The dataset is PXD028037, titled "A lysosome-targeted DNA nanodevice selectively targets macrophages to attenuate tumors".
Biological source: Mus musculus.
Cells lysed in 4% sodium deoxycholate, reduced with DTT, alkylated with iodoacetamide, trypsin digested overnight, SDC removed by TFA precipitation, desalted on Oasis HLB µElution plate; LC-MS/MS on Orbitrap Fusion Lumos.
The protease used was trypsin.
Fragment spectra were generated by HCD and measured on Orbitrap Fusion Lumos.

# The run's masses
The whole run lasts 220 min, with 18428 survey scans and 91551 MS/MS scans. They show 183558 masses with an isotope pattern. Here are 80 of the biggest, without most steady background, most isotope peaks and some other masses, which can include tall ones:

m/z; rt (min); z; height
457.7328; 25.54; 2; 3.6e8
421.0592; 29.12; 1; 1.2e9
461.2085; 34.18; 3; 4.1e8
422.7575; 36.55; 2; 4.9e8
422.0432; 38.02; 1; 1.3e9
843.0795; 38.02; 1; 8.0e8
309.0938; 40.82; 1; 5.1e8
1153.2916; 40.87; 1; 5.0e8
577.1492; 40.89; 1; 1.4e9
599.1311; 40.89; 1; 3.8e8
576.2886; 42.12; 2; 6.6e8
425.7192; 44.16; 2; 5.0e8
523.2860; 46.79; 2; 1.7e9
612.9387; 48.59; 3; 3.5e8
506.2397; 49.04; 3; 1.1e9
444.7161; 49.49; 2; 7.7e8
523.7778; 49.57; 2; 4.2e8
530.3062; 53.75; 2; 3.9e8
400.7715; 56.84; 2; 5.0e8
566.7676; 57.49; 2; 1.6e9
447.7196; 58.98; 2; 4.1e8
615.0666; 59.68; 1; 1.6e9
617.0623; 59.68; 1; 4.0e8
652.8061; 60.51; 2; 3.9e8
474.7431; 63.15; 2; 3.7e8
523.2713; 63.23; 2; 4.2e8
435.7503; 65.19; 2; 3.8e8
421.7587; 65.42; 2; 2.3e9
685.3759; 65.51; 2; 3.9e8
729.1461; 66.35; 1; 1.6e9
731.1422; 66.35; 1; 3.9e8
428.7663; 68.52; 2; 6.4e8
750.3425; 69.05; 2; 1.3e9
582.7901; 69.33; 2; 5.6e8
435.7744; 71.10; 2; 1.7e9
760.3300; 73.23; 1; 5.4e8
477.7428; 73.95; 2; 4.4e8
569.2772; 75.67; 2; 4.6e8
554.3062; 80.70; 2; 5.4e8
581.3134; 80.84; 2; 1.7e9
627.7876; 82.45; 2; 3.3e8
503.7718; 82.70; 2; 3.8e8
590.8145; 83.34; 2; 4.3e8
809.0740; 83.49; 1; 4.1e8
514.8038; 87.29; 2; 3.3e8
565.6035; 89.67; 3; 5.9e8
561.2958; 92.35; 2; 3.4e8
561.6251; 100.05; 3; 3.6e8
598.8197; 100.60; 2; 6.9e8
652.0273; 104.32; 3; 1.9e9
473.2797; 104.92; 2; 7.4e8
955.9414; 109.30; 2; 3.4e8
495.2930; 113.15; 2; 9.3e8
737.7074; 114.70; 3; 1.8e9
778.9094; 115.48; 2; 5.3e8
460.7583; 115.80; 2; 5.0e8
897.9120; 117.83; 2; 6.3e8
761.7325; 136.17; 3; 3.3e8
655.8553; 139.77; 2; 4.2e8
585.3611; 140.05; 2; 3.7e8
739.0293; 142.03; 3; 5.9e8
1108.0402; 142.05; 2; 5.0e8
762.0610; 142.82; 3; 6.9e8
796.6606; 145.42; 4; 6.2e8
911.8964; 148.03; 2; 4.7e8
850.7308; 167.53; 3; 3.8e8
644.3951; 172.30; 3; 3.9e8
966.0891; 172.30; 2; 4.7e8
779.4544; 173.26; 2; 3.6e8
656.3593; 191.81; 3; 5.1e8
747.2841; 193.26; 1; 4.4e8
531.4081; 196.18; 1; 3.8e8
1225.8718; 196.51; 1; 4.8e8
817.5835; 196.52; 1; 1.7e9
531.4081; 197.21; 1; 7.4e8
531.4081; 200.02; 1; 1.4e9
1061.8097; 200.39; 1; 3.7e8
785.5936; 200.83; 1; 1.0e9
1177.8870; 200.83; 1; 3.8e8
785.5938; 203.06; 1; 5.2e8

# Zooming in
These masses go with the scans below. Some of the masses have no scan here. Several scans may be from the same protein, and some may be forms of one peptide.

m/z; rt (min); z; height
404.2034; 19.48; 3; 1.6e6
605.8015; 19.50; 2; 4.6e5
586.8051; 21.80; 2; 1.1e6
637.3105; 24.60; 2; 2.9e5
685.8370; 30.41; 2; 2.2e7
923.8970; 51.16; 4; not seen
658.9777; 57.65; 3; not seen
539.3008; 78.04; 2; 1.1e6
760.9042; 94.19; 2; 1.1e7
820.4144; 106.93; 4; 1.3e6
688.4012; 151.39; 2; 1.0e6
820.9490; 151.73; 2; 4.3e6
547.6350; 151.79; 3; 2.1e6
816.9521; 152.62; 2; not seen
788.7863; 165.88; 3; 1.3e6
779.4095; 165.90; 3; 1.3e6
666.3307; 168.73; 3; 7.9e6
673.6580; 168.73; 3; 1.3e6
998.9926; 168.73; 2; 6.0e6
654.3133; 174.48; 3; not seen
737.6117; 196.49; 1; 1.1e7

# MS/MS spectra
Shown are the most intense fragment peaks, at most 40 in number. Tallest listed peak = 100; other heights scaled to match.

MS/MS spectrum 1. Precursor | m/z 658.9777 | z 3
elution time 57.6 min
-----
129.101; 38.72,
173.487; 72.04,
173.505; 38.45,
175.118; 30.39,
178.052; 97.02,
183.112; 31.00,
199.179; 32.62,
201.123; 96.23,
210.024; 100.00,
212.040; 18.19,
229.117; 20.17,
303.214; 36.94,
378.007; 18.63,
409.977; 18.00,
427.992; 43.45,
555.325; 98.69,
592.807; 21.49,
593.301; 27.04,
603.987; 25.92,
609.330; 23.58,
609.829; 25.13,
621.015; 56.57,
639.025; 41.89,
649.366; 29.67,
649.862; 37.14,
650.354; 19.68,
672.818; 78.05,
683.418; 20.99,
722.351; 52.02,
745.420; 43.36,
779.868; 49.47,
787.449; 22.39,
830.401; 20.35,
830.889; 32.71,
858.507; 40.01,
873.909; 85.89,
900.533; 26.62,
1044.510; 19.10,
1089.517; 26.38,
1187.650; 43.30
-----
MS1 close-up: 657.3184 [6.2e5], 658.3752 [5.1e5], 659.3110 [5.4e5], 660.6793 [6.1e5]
Top candidate: EVSTDVC[Carbamidomethyl]GFC[Carbamidomethyl]HKPVSPR - 99%
Source protein: Filamin-binding LIM protein 1 (Fblim1, Q71FD7)
Explained peaks:
m/z 175.118: y1+
m/z 201.123: a2+
m/z 229.117: b2+
m/z 555.325: y5+
m/z 592.807: y10++
m/z 672.818: y11++
m/z 683.418: y6+
m/z 722.351: y12++
m/z 779.868: y13++
m/z 830.401: y14++
m/z 873.909: y15++

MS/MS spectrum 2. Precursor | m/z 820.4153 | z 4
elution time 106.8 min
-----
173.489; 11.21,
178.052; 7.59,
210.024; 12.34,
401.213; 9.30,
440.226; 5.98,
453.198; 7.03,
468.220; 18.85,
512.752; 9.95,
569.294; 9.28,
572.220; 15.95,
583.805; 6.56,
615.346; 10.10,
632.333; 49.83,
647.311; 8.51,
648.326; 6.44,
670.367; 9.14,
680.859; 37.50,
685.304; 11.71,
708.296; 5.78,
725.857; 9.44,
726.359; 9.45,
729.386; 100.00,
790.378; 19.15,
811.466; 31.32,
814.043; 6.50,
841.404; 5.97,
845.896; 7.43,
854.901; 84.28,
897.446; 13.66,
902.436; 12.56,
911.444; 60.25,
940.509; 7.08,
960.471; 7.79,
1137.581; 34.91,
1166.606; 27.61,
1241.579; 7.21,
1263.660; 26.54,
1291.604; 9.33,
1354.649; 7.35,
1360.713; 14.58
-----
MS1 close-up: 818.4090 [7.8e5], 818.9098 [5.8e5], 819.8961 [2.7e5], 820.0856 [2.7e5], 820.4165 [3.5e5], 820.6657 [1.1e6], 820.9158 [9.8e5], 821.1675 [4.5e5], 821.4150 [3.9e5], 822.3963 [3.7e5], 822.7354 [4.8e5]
Top candidate: GSSVHPPPGHAIPSEEELPPPPEEPVTLPER - 90%
Source protein: Filamin-binding LIM protein 1 (Fblim1, Q71FD7)
Explained peaks:
m/z 401.213: y3+
m/z 440.226: a5+
m/z 453.198: internal PPEE
m/z 468.220: b5+
m/z 512.752: b11++
m/z 569.294: b12++
m/z 572.220: internal PSEEE
m/z 583.805: y10++
m/z 615.346: y5+
m/z 632.333: y11++
m/z 680.859: y12++
m/z 685.304: internal PSEEEL
m/z 725.857: b15++
m/z 726.359: b15++ iso1
m/z 729.386: y13++
m/z 790.378: b16++
m/z 811.466: y7+
m/z 845.896: b17-H2O++
m/z 854.901: b17++
m/z 902.436: b18-H2O++
m/z 911.444: b18++
m/z 940.509: y8+
m/z 1137.581: b12+
m/z 1166.606: y10+
m/z 1263.660: y11+
m/z 1360.713: y12+

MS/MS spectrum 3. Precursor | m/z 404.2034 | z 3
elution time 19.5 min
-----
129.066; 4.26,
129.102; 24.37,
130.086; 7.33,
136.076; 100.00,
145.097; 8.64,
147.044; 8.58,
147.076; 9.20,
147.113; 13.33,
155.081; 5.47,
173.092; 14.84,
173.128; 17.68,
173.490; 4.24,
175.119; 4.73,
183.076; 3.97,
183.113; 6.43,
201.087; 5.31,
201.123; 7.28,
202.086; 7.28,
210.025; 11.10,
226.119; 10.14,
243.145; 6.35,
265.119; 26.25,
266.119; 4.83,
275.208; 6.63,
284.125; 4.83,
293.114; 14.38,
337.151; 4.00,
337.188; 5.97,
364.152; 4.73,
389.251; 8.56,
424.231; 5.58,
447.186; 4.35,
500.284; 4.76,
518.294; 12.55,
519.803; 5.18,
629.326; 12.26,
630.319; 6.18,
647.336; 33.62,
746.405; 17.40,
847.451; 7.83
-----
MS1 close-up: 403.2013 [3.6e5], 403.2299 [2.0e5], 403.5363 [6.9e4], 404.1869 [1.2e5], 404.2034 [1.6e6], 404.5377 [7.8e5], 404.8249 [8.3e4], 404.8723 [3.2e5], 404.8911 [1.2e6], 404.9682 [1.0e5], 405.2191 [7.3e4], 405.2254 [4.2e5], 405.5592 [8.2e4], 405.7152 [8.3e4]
Top candidate: YEATVEENKK - 99%
Source protein: c-Myc-binding protein (Mycbp, Q9EQS3)
Explained peaks:
m/z 129.102: y1-H2O+
m/z 130.086: y1-NH3+
m/z 136.076: immonium Y
m/z 145.097: internal AT-CO
m/z 147.113: y1+
m/z 155.081: internal AT-H2O
m/z 173.092: internal AT
m/z 173.128: internal TV-CO
m/z 183.076: internal EA-H2O
m/z 183.113: internal TV-H2O
m/z 201.087: internal EA
m/z 201.123: internal TV
m/z 243.145: internal NK
m/z 265.119: a2+
m/z 275.208: y2+
m/z 293.114: b2+
m/z 364.152: b3+
m/z 389.251: y3+
m/z 424.231: y7++
m/z 447.186: b4-H2O+
m/z 500.284: y4-H2O+
m/z 518.294: y4+
m/z 629.326: y5-H2O+
m/z 647.336: y5+
m/z 746.405: y6+
m/z 847.451: y7+

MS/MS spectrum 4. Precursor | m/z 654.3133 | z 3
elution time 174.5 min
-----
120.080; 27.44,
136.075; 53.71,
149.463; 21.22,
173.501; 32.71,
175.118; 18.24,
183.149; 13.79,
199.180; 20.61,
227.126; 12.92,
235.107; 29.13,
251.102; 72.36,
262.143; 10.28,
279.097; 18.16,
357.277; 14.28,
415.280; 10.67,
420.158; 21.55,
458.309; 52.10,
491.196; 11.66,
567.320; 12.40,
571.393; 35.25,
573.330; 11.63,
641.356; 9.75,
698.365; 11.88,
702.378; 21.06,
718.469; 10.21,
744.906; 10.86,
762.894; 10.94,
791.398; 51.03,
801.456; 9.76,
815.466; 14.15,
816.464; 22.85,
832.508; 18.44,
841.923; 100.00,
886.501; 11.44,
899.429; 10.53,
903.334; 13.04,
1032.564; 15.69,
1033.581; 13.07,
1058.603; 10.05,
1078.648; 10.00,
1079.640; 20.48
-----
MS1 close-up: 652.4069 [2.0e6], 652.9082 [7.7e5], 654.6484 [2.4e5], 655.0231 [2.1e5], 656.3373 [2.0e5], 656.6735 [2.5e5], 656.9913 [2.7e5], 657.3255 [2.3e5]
Top candidate: DYTGEDVTPENFLAVLR plus a sodium ion in place of a proton (+21.982 Da), site not determined - 90%
Source protein: Legumain (Lgmn, O89017)
Explained peaks:
m/z 120.080: immonium F
m/z 136.075: immonium Y
m/z 175.118: y1+
m/z 251.102: a2+
m/z 279.097: b2+
m/z 458.309: y4+
m/z 571.393: y5+
m/z 698.365: y12++
m/z 718.469: y6+
m/z 762.894: y13++
m/z 791.398: y14++
m/z 832.508: y7+
m/z 841.923: y15++
m/z 903.334: b8+
m/z 1058.603: y9+

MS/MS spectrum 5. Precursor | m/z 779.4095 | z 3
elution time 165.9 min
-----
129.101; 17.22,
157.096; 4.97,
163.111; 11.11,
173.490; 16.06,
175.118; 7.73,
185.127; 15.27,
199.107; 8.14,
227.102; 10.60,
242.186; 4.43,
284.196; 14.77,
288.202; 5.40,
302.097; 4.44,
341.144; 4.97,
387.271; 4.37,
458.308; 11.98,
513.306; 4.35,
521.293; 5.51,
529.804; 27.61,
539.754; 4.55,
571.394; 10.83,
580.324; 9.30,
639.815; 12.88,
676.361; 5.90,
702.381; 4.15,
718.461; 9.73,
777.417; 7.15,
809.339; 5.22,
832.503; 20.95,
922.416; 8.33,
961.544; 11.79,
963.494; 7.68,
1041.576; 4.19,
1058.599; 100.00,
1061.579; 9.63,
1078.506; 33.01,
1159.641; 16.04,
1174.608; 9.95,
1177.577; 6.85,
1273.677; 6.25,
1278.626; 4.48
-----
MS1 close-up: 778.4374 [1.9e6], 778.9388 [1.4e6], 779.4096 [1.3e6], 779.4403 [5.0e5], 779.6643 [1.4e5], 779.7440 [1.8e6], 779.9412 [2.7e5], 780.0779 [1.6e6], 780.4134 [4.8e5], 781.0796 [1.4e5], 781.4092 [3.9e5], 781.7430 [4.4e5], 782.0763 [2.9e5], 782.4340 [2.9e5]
Relative to scan 4, this peptide measures about 375.29 Da heavier. Shared peaks include that scan's y1+, y4+, y5+, y6+, y7+ and y9+. Moved by the same mass: scan 4's b8+ to 1278.626 (b12+ here).
Top candidate: GVLKDYTGEDVTPENFLAVLR - 99%
Source protein: Legumain (Lgmn, O89017)
Explained peaks:
m/z 129.101: a2+
m/z 157.096: b2+
m/z 175.118: y1+
m/z 185.127: internal LA
m/z 199.107: internal TP
m/z 227.102: internal PE
m/z 242.186: a3+
m/z 284.196: internal LAV
m/z 288.202: y2+
m/z 302.097: internal GED
m/z 341.144: internal PEN
m/z 387.271: y3+
m/z 458.308: y4+
m/z 513.306: b5+
m/z 521.293: y9-NH3++
m/z 529.804: y9++
m/z 539.754: b10++
m/z 571.394: y5+
m/z 580.324: y10++
m/z 639.815: b12++
m/z 676.361: b6+
m/z 718.461: y6+
m/z 777.417: b7+
m/z 832.503: y7+
m/z 961.544: y8+
m/z 963.494: b9+
m/z 1041.576: y9-NH3+
m/z 1058.599: y9+
m/z 1078.506: b10+
m/z 1159.641: y10+
m/z 1177.577: b11+
m/z 1278.626: b12+

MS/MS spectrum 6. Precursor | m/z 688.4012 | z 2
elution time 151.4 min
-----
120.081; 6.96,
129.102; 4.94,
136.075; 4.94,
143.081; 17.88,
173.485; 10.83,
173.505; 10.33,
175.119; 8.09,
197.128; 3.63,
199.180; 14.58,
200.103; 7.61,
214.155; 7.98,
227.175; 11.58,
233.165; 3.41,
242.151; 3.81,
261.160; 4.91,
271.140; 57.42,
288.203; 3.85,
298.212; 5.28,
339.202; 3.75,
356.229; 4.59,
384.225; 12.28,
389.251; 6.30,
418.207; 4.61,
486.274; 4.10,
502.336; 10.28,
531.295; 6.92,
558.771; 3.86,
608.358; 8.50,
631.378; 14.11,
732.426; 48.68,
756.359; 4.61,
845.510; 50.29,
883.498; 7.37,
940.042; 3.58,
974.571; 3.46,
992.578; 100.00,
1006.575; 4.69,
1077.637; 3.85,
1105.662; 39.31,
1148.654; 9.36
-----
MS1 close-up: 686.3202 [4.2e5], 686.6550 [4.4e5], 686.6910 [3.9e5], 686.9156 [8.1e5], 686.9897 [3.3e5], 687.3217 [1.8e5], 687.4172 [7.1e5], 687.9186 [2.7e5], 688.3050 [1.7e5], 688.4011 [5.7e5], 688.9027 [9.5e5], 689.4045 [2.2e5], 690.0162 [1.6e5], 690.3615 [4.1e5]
Top candidate: AAQIFITELTLR - 99%
Source protein: Nuclear transcription factor Y subunit gamma (Nfyc, P70353)
Explained peaks:
m/z 120.081: immonium F
m/z 143.081: b2+
m/z 175.119: y1+
m/z 200.103: internal AQ
m/z 214.155: internal QI-CO
m/z 233.165: internal IF-CO
m/z 242.151: internal QI
m/z 261.160: internal IF
m/z 271.140: b3+
m/z 288.203: y2+
m/z 356.229: a4+
m/z 384.225: b4+
m/z 389.251: y3+
m/z 502.336: y4+
m/z 531.295: b5+
m/z 608.358: y10-H2O++
m/z 631.378: y5+
m/z 732.426: y6+
m/z 845.510: y7+
m/z 974.571: y8-H2O+
m/z 992.578: y8+
m/z 1105.662: y9+

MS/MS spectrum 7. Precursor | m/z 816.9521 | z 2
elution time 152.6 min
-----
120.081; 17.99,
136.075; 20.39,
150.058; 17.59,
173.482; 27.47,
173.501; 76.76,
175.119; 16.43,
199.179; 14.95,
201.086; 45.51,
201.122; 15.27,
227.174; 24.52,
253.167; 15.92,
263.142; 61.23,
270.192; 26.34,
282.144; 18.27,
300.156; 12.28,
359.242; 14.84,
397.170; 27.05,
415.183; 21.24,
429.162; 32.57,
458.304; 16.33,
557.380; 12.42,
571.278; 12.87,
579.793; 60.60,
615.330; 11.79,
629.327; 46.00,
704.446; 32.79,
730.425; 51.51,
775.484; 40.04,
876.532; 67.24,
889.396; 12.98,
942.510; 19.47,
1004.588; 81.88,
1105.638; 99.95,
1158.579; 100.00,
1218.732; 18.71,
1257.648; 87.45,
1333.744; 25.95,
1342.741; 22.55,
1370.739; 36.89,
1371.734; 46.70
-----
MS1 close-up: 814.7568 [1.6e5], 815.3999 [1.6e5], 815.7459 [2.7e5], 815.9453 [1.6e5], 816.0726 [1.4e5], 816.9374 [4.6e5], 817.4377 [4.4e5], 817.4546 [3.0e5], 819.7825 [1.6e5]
Top candidate: EAVDLTQTAFVVIAR - 99%
Source protein: Phosphoacetylglucosamine mutase (Pgm3, Q9CYR6)
Explained peaks:
m/z 120.081: immonium F
m/z 175.119: y1+
m/z 201.086: b2+
m/z 282.144: b3-H2O+
m/z 300.156: b3+
m/z 359.242: y3+
m/z 397.170: b4-H2O+
m/z 415.183: b4+
m/z 458.304: y4+
m/z 557.380: y5+
m/z 704.446: y6+
m/z 775.484: y7+
m/z 876.532: y8+
m/z 1004.588: y9+
m/z 1105.638: y10+
m/z 1158.579: b11-NH3+
m/z 1218.732: y11+
m/z 1257.648: b12-NH3+
m/z 1333.744: y12+

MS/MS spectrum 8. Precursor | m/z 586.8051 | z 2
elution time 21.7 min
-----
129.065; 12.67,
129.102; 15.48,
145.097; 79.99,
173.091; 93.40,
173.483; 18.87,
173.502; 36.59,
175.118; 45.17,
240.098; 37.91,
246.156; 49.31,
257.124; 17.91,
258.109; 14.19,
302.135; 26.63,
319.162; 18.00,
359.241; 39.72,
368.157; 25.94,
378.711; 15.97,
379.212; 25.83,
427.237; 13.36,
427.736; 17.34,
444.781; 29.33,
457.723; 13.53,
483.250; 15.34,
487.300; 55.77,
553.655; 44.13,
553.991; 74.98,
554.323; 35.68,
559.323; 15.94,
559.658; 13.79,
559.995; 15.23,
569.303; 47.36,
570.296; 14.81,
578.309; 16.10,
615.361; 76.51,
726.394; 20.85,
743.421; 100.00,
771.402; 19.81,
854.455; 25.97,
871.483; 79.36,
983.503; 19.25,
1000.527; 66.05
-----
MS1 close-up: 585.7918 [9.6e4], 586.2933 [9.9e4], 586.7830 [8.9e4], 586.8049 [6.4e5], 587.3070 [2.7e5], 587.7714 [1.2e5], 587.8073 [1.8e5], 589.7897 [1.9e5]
Top candidate: TAEQQQQLAR - 99%
Source protein: Tumor necrosis factor alpha-induced protein 2 (Tnfaip2, Q61333)
Explained peaks:
m/z 145.097: a2+
m/z 173.091: b2+
m/z 175.118: y1+
m/z 240.098: internal EQ-H2O
m/z 246.156: y2+
m/z 257.124: internal QQ
m/z 258.109: internal EQ
m/z 302.135: b3+
m/z 359.241: y3+
m/z 487.300: y4+
m/z 615.361: y5+
m/z 726.394: y6-NH3+
m/z 743.421: y6+
m/z 854.455: y7-NH3+
m/z 871.483: y7+
m/z 983.503: y8-NH3+
m/z 1000.527: y8+

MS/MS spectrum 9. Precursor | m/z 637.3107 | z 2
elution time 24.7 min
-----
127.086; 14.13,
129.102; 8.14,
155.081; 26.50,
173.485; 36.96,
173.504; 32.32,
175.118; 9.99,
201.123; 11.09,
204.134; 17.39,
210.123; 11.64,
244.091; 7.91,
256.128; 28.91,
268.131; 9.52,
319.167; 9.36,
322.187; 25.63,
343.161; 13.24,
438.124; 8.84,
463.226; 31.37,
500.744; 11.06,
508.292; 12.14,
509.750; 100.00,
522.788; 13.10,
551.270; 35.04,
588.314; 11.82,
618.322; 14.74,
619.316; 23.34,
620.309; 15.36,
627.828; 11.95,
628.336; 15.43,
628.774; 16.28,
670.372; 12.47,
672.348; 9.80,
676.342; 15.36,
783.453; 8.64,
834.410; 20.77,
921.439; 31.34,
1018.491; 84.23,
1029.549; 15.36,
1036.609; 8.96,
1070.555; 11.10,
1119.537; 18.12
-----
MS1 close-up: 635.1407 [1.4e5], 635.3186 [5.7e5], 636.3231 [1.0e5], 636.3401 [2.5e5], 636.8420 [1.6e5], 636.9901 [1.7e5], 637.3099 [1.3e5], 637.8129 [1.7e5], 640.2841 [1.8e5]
Top candidate: GPTPSGTNVGSSGR - 99%
Source protein: Protein transport protein Sec61 subunit beta (Sec61b, Q9CQS8)
Explained peaks:
m/z 127.086: a2+
m/z 155.081: b2+
m/z 175.118: y1+
m/z 256.128: b3+
m/z 319.167: y3+
m/z 343.161: internal TPSG
m/z 463.226: y5+
m/z 500.744: y11-H2O++
m/z 509.750: y11++
m/z 551.270: y12-H2O++
m/z 676.342: y7+
m/z 834.410: y9+
m/z 921.439: y10+
m/z 1018.491: y11+
m/z 1119.537: y12+

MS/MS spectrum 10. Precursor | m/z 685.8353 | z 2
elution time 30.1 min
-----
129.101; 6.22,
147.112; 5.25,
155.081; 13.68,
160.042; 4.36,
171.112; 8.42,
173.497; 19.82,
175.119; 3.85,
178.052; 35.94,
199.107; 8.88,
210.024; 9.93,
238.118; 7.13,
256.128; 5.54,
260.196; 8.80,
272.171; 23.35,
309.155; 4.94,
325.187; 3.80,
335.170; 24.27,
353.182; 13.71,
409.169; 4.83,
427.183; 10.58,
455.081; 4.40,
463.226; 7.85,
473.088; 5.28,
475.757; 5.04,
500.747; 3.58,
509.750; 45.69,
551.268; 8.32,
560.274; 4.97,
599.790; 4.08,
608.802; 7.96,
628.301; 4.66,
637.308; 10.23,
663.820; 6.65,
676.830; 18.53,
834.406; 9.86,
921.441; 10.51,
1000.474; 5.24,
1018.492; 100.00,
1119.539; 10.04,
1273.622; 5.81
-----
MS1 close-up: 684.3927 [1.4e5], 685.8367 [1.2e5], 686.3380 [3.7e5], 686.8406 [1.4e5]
Against scan 9, this peptide measures about 97.05 Da heavier. Recurring here: scan 9's y1+, y5+, y9+, y10+, y11+, y11++ and y12+. Moved by the same mass: that scan's b3+ to 353.182 (b4+ here).
Top candidate: PGPTPSGTNVGSSGR - 99%
Source protein: Protein transport protein Sec61 subunit beta (Sec61b, Q9CQS8)
Explained peaks:
m/z 155.081: b2+
m/z 171.112: internal PT-CO
m/z 175.119: y1+
m/z 199.107: internal PT
m/z 238.118: internal GPT-H2O
m/z 256.128: internal GPT
m/z 325.187: a4+
m/z 335.170: b4-H2O+
m/z 353.182: b4+
m/z 463.226: y5+
m/z 500.747: y11-H2O++
m/z 509.750: y11++
m/z 551.268: y12-H2O++
m/z 560.274: y12++
m/z 599.790: y13-H2O++
m/z 608.802: y13++
m/z 628.301: y14-H2O++
m/z 637.308: y14++
m/z 676.830: prec-H2O++
m/z 834.406: y9+
m/z 921.441: y10+
m/z 1000.474: y11-H2O+
m/z 1018.492: y11+
m/z 1119.539: y12+
m/z 1273.622: y14+

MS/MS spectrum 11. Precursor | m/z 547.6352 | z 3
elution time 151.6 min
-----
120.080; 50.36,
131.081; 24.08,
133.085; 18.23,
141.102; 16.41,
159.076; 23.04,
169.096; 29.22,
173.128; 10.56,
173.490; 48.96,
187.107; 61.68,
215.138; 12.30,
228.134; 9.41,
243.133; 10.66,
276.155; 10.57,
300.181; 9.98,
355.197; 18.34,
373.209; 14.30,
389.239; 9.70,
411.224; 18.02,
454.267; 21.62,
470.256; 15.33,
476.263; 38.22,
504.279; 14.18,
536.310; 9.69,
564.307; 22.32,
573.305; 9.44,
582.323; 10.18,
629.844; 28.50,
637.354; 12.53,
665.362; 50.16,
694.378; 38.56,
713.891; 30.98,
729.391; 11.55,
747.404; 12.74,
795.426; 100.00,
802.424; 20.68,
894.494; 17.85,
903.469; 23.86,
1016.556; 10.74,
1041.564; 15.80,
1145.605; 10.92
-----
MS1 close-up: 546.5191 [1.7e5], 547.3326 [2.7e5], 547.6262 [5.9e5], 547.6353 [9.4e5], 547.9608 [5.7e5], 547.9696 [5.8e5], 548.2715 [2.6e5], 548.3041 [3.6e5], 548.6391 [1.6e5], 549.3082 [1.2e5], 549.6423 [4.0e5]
Top candidate: SALTVQFVTGTFIEK - 99%
Source protein: Ras-related protein Rap-2c (Rap2c, Q8BU31) (or a close relative)
Explained peaks:
m/z 120.080: immonium F
m/z 131.081: a2+
m/z 159.076: b2+
m/z 215.138: internal LT
m/z 228.134: internal VQ
m/z 243.133: internal IE
m/z 276.155: y2+
m/z 355.197: b4-H2O+
m/z 373.209: b4+
m/z 389.239: y3+
m/z 454.267: b5-H2O+
m/z 536.310: y4+
m/z 582.323: b6-H2O+
m/z 637.354: y5+
m/z 694.378: y6+
m/z 729.391: b7-H2O+
m/z 747.404: b7+
m/z 795.426: y7+
m/z 894.494: y8+
m/z 1041.564: y9+

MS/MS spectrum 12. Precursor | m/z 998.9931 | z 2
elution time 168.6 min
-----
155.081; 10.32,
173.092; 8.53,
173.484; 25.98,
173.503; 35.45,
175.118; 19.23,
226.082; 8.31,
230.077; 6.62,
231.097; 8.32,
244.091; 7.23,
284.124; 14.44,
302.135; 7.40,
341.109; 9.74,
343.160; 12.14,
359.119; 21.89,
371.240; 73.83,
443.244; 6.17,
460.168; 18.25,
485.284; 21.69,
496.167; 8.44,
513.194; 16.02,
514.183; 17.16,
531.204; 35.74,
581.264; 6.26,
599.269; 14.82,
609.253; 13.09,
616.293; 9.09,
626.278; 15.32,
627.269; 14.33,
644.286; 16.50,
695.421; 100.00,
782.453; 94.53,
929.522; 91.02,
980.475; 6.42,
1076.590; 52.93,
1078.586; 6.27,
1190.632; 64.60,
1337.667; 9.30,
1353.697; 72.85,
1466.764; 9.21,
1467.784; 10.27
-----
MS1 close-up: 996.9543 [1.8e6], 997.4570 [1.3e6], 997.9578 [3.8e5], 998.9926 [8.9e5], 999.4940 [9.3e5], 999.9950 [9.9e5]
Top candidate: ATENDIYNFFSPLNPVR - 99%
Source protein: Heterogeneous nuclear ribonucleoprotein F (Hnrnpf, Q9Z2X1) (or a close relative)
Explained peaks:
m/z 155.081: b2-H2O+
m/z 173.092: b2+
m/z 175.118: y1+
m/z 226.082: internal EN-H2O
m/z 230.077: internal ND
m/z 231.097: internal TE
m/z 244.091: internal EN
m/z 284.124: b3-H2O+
m/z 302.135: b3+
m/z 341.109: internal END-H2O
m/z 343.160: internal NDI
m/z 359.119: internal END
m/z 371.240: y3+
m/z 460.168: internal TEND
m/z 485.284: y4+
m/z 513.194: b5-H2O+
m/z 514.183: b5-NH3+
m/z 531.204: b5+
m/z 616.293: a6+
m/z 626.278: b6-H2O+
m/z 644.286: b6+
m/z 695.421: y6+
m/z 782.453: y7+
m/z 929.522: y8+
m/z 1076.590: y9+
m/z 1190.632: y10+
m/z 1353.697: y11+

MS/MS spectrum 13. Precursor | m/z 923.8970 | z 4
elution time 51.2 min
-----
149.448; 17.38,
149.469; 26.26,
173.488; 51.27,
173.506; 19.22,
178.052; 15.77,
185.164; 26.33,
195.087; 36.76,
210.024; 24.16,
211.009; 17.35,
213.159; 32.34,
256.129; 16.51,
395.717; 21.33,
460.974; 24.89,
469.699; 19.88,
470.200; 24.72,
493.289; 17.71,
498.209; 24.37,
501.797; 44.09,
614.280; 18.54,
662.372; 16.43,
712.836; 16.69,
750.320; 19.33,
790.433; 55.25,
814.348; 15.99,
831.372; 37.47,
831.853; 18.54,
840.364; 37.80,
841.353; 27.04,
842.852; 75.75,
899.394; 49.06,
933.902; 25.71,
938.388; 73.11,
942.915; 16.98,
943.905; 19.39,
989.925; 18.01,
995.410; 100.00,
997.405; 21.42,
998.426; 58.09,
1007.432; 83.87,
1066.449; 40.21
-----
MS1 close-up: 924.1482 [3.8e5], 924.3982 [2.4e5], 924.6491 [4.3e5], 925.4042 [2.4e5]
Top candidate: GHTGFSSNSEHGTEAGQISEPGTATGEAGPSC[Carbamidomethyl]SSASDK - 90%
Source protein: Protein phosphatase 1G (Ppm1g, Q61074)
Explained peaks:
m/z 195.087: b2+
m/z 256.129: internal PGT
m/z 469.699: y9++
m/z 498.209: y10++
m/z 831.853: y18-NH3++
m/z 840.364: y18++
m/z 842.852: b17++
m/z 899.394: b18++
m/z 933.902: b19-H2O++
m/z 938.388: y9+
m/z 942.915: b19++
m/z 995.410: y10+
m/z 998.426: b20-H2O++
m/z 1007.432: b20++
m/z 1066.449: y11+

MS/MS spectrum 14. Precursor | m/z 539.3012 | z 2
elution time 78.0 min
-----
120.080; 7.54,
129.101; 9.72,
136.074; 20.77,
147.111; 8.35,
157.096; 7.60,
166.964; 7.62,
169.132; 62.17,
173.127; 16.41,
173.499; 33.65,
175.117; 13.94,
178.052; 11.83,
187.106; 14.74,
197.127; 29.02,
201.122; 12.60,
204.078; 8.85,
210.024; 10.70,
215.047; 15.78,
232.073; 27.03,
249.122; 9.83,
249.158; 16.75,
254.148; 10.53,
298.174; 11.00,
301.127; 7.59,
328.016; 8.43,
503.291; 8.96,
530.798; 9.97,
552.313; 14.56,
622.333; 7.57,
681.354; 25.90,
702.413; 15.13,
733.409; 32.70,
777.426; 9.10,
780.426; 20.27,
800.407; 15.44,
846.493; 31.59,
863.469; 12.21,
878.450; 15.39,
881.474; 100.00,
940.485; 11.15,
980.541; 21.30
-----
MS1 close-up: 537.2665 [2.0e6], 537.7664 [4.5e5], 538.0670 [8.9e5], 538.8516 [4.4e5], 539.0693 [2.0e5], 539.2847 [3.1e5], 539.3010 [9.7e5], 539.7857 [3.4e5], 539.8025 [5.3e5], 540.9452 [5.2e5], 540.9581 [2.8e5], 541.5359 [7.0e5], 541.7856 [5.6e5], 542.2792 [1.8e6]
Top candidate: EFVSAVAQVK - 60%; or anything else - 40%
Source protein: FRY like transcription coactivator (Fryl, F8VQ05), if the peptide is right
Explained peaks:
m/z 120.080: immonium F
m/z 129.101: y1-H2O+
m/z 147.111: y1+
m/z 249.122: a2+
m/z 530.798: prec-NH3++
m/z 702.413: y7+

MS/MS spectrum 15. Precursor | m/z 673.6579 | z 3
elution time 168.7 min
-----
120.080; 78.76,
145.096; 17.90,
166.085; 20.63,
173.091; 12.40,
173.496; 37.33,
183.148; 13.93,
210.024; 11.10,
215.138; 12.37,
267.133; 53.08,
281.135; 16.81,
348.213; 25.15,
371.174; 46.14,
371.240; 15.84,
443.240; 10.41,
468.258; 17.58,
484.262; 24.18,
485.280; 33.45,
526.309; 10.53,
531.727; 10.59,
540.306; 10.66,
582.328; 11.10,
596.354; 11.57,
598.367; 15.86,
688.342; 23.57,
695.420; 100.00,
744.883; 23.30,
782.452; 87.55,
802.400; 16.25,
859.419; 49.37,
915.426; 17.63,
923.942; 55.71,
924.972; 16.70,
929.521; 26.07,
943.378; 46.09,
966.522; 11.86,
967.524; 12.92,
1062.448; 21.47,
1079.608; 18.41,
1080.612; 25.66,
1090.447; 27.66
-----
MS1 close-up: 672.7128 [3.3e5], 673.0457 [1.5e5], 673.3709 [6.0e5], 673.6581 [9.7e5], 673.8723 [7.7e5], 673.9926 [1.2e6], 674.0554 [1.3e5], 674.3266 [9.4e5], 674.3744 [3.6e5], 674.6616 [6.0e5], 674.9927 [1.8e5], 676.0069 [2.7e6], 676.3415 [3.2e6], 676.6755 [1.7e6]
Top candidate: unidentified

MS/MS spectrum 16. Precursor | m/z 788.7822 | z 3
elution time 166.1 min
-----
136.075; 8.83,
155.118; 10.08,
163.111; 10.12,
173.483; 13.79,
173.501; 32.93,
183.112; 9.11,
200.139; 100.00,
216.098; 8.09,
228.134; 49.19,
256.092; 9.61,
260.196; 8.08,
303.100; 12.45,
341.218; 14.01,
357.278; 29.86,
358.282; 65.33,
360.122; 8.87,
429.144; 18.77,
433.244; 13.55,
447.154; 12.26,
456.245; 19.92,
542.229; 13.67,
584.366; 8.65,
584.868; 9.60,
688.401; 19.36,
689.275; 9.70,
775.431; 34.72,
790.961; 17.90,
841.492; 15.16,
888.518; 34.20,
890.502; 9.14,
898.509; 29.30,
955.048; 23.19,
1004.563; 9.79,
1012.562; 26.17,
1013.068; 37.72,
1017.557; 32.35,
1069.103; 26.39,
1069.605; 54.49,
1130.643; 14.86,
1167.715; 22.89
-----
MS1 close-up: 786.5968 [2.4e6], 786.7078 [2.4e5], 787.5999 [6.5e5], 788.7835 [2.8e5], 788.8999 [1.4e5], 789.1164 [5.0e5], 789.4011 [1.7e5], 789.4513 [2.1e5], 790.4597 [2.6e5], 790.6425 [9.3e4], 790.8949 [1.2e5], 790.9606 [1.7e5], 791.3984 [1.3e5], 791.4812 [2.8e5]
Top candidate: NILDINTGVQEPPRPLFSLIK - 90%
Source protein: Tumor necrosis factor alpha-induced protein 2 (Tnfaip2, Q61333)
Explained peaks:
m/z 200.139: a2+
m/z 228.134: b2+
m/z 260.196: y2+
m/z 341.218: b3+
m/z 456.245: b4+
m/z 584.366: y10++
m/z 584.868: y10++ iso1
m/z 790.961: y14++
m/z 841.492: y15++
m/z 898.509: y16++
m/z 955.048: y17++
m/z 1012.562: y18++
m/z 1013.068: y18++ iso1
m/z 1069.103: y19++
m/z 1069.605: y19++ iso1
m/z 1167.715: y10+

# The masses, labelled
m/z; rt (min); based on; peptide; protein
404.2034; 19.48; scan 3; YEATVEENKK; Mycbp
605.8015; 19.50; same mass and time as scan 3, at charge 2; YEATVEENKK; Mycbp
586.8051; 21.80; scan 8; TAEQQQQLAR; Tnfaip2
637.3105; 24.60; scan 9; GPTPSGTNVGSSGR; Sec61b
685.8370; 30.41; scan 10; PGPTPSGTNVGSSGR; Sec61b
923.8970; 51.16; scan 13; GHTGFSSNSEHGTEAGQISEPGTATGEAGPSC[Carbamidomethyl]SSASDK; Ppm1g
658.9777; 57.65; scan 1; EVSTDVC[Carbamidomethyl]GFC[Carbamidomethyl]HKPVSPR; Fblim1
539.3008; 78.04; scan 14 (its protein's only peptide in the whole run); EFVSAVAQVK (uncertain); Fryl, if the peptide is right (rests on one peptide)
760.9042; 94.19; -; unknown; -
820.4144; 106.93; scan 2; GSSVHPPPGHAIPSEEELPPPPEEPVTLPER; Fblim1
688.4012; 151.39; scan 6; AAQIFITELTLR; Nfyc
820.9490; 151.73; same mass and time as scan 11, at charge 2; SALTVQFVTGTFIEK; Rap2c (or a close relative)
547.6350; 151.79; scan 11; SALTVQFVTGTFIEK; Rap2c (or a close relative)
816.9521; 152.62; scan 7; EAVDLTQTAFVVIAR; Pgm3
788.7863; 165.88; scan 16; NILDINTGVQEPPRPLFSLIK; Tnfaip2
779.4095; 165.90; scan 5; GVLKDYTGEDVTPENFLAVLR; Lgmn
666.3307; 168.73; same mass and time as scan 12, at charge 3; ATENDIYNFFSPLNPVR; Hnrnpf (or a close relative)
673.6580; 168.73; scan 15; unknown; -
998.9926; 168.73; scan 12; ATENDIYNFFSPLNPVR; Hnrnpf (or a close relative)
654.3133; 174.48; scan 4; DYTGEDVTPENFLAVLR + a sodium ion in place of a proton (+21.982 Da) (site open); Lgmn
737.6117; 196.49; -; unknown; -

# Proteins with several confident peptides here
- Scans 1 and 2: 2 peptides of Filamin-binding LIM protein 1 (Fblim1, Q71FD7). These scans cover residues 148-195 of its 375 residues.
- Scans 4 and 5: 2 peptides of Legumain (Lgmn, O89017). These scans cover residues 100-120 of its 435 residues.
- Scans 8 and 16: 2 peptides of Tumor necrosis factor alpha-induced protein 2 (Tnfaip2, Q61333). These scans cover residues 579-588 and 669-689 of its 691 residues.
- Scans 9 and 10: 2 peptides of Protein transport protein Sec61 subunit beta (Sec61b, Q9CQS8). These scans cover residues 2-16 of its 96 residues.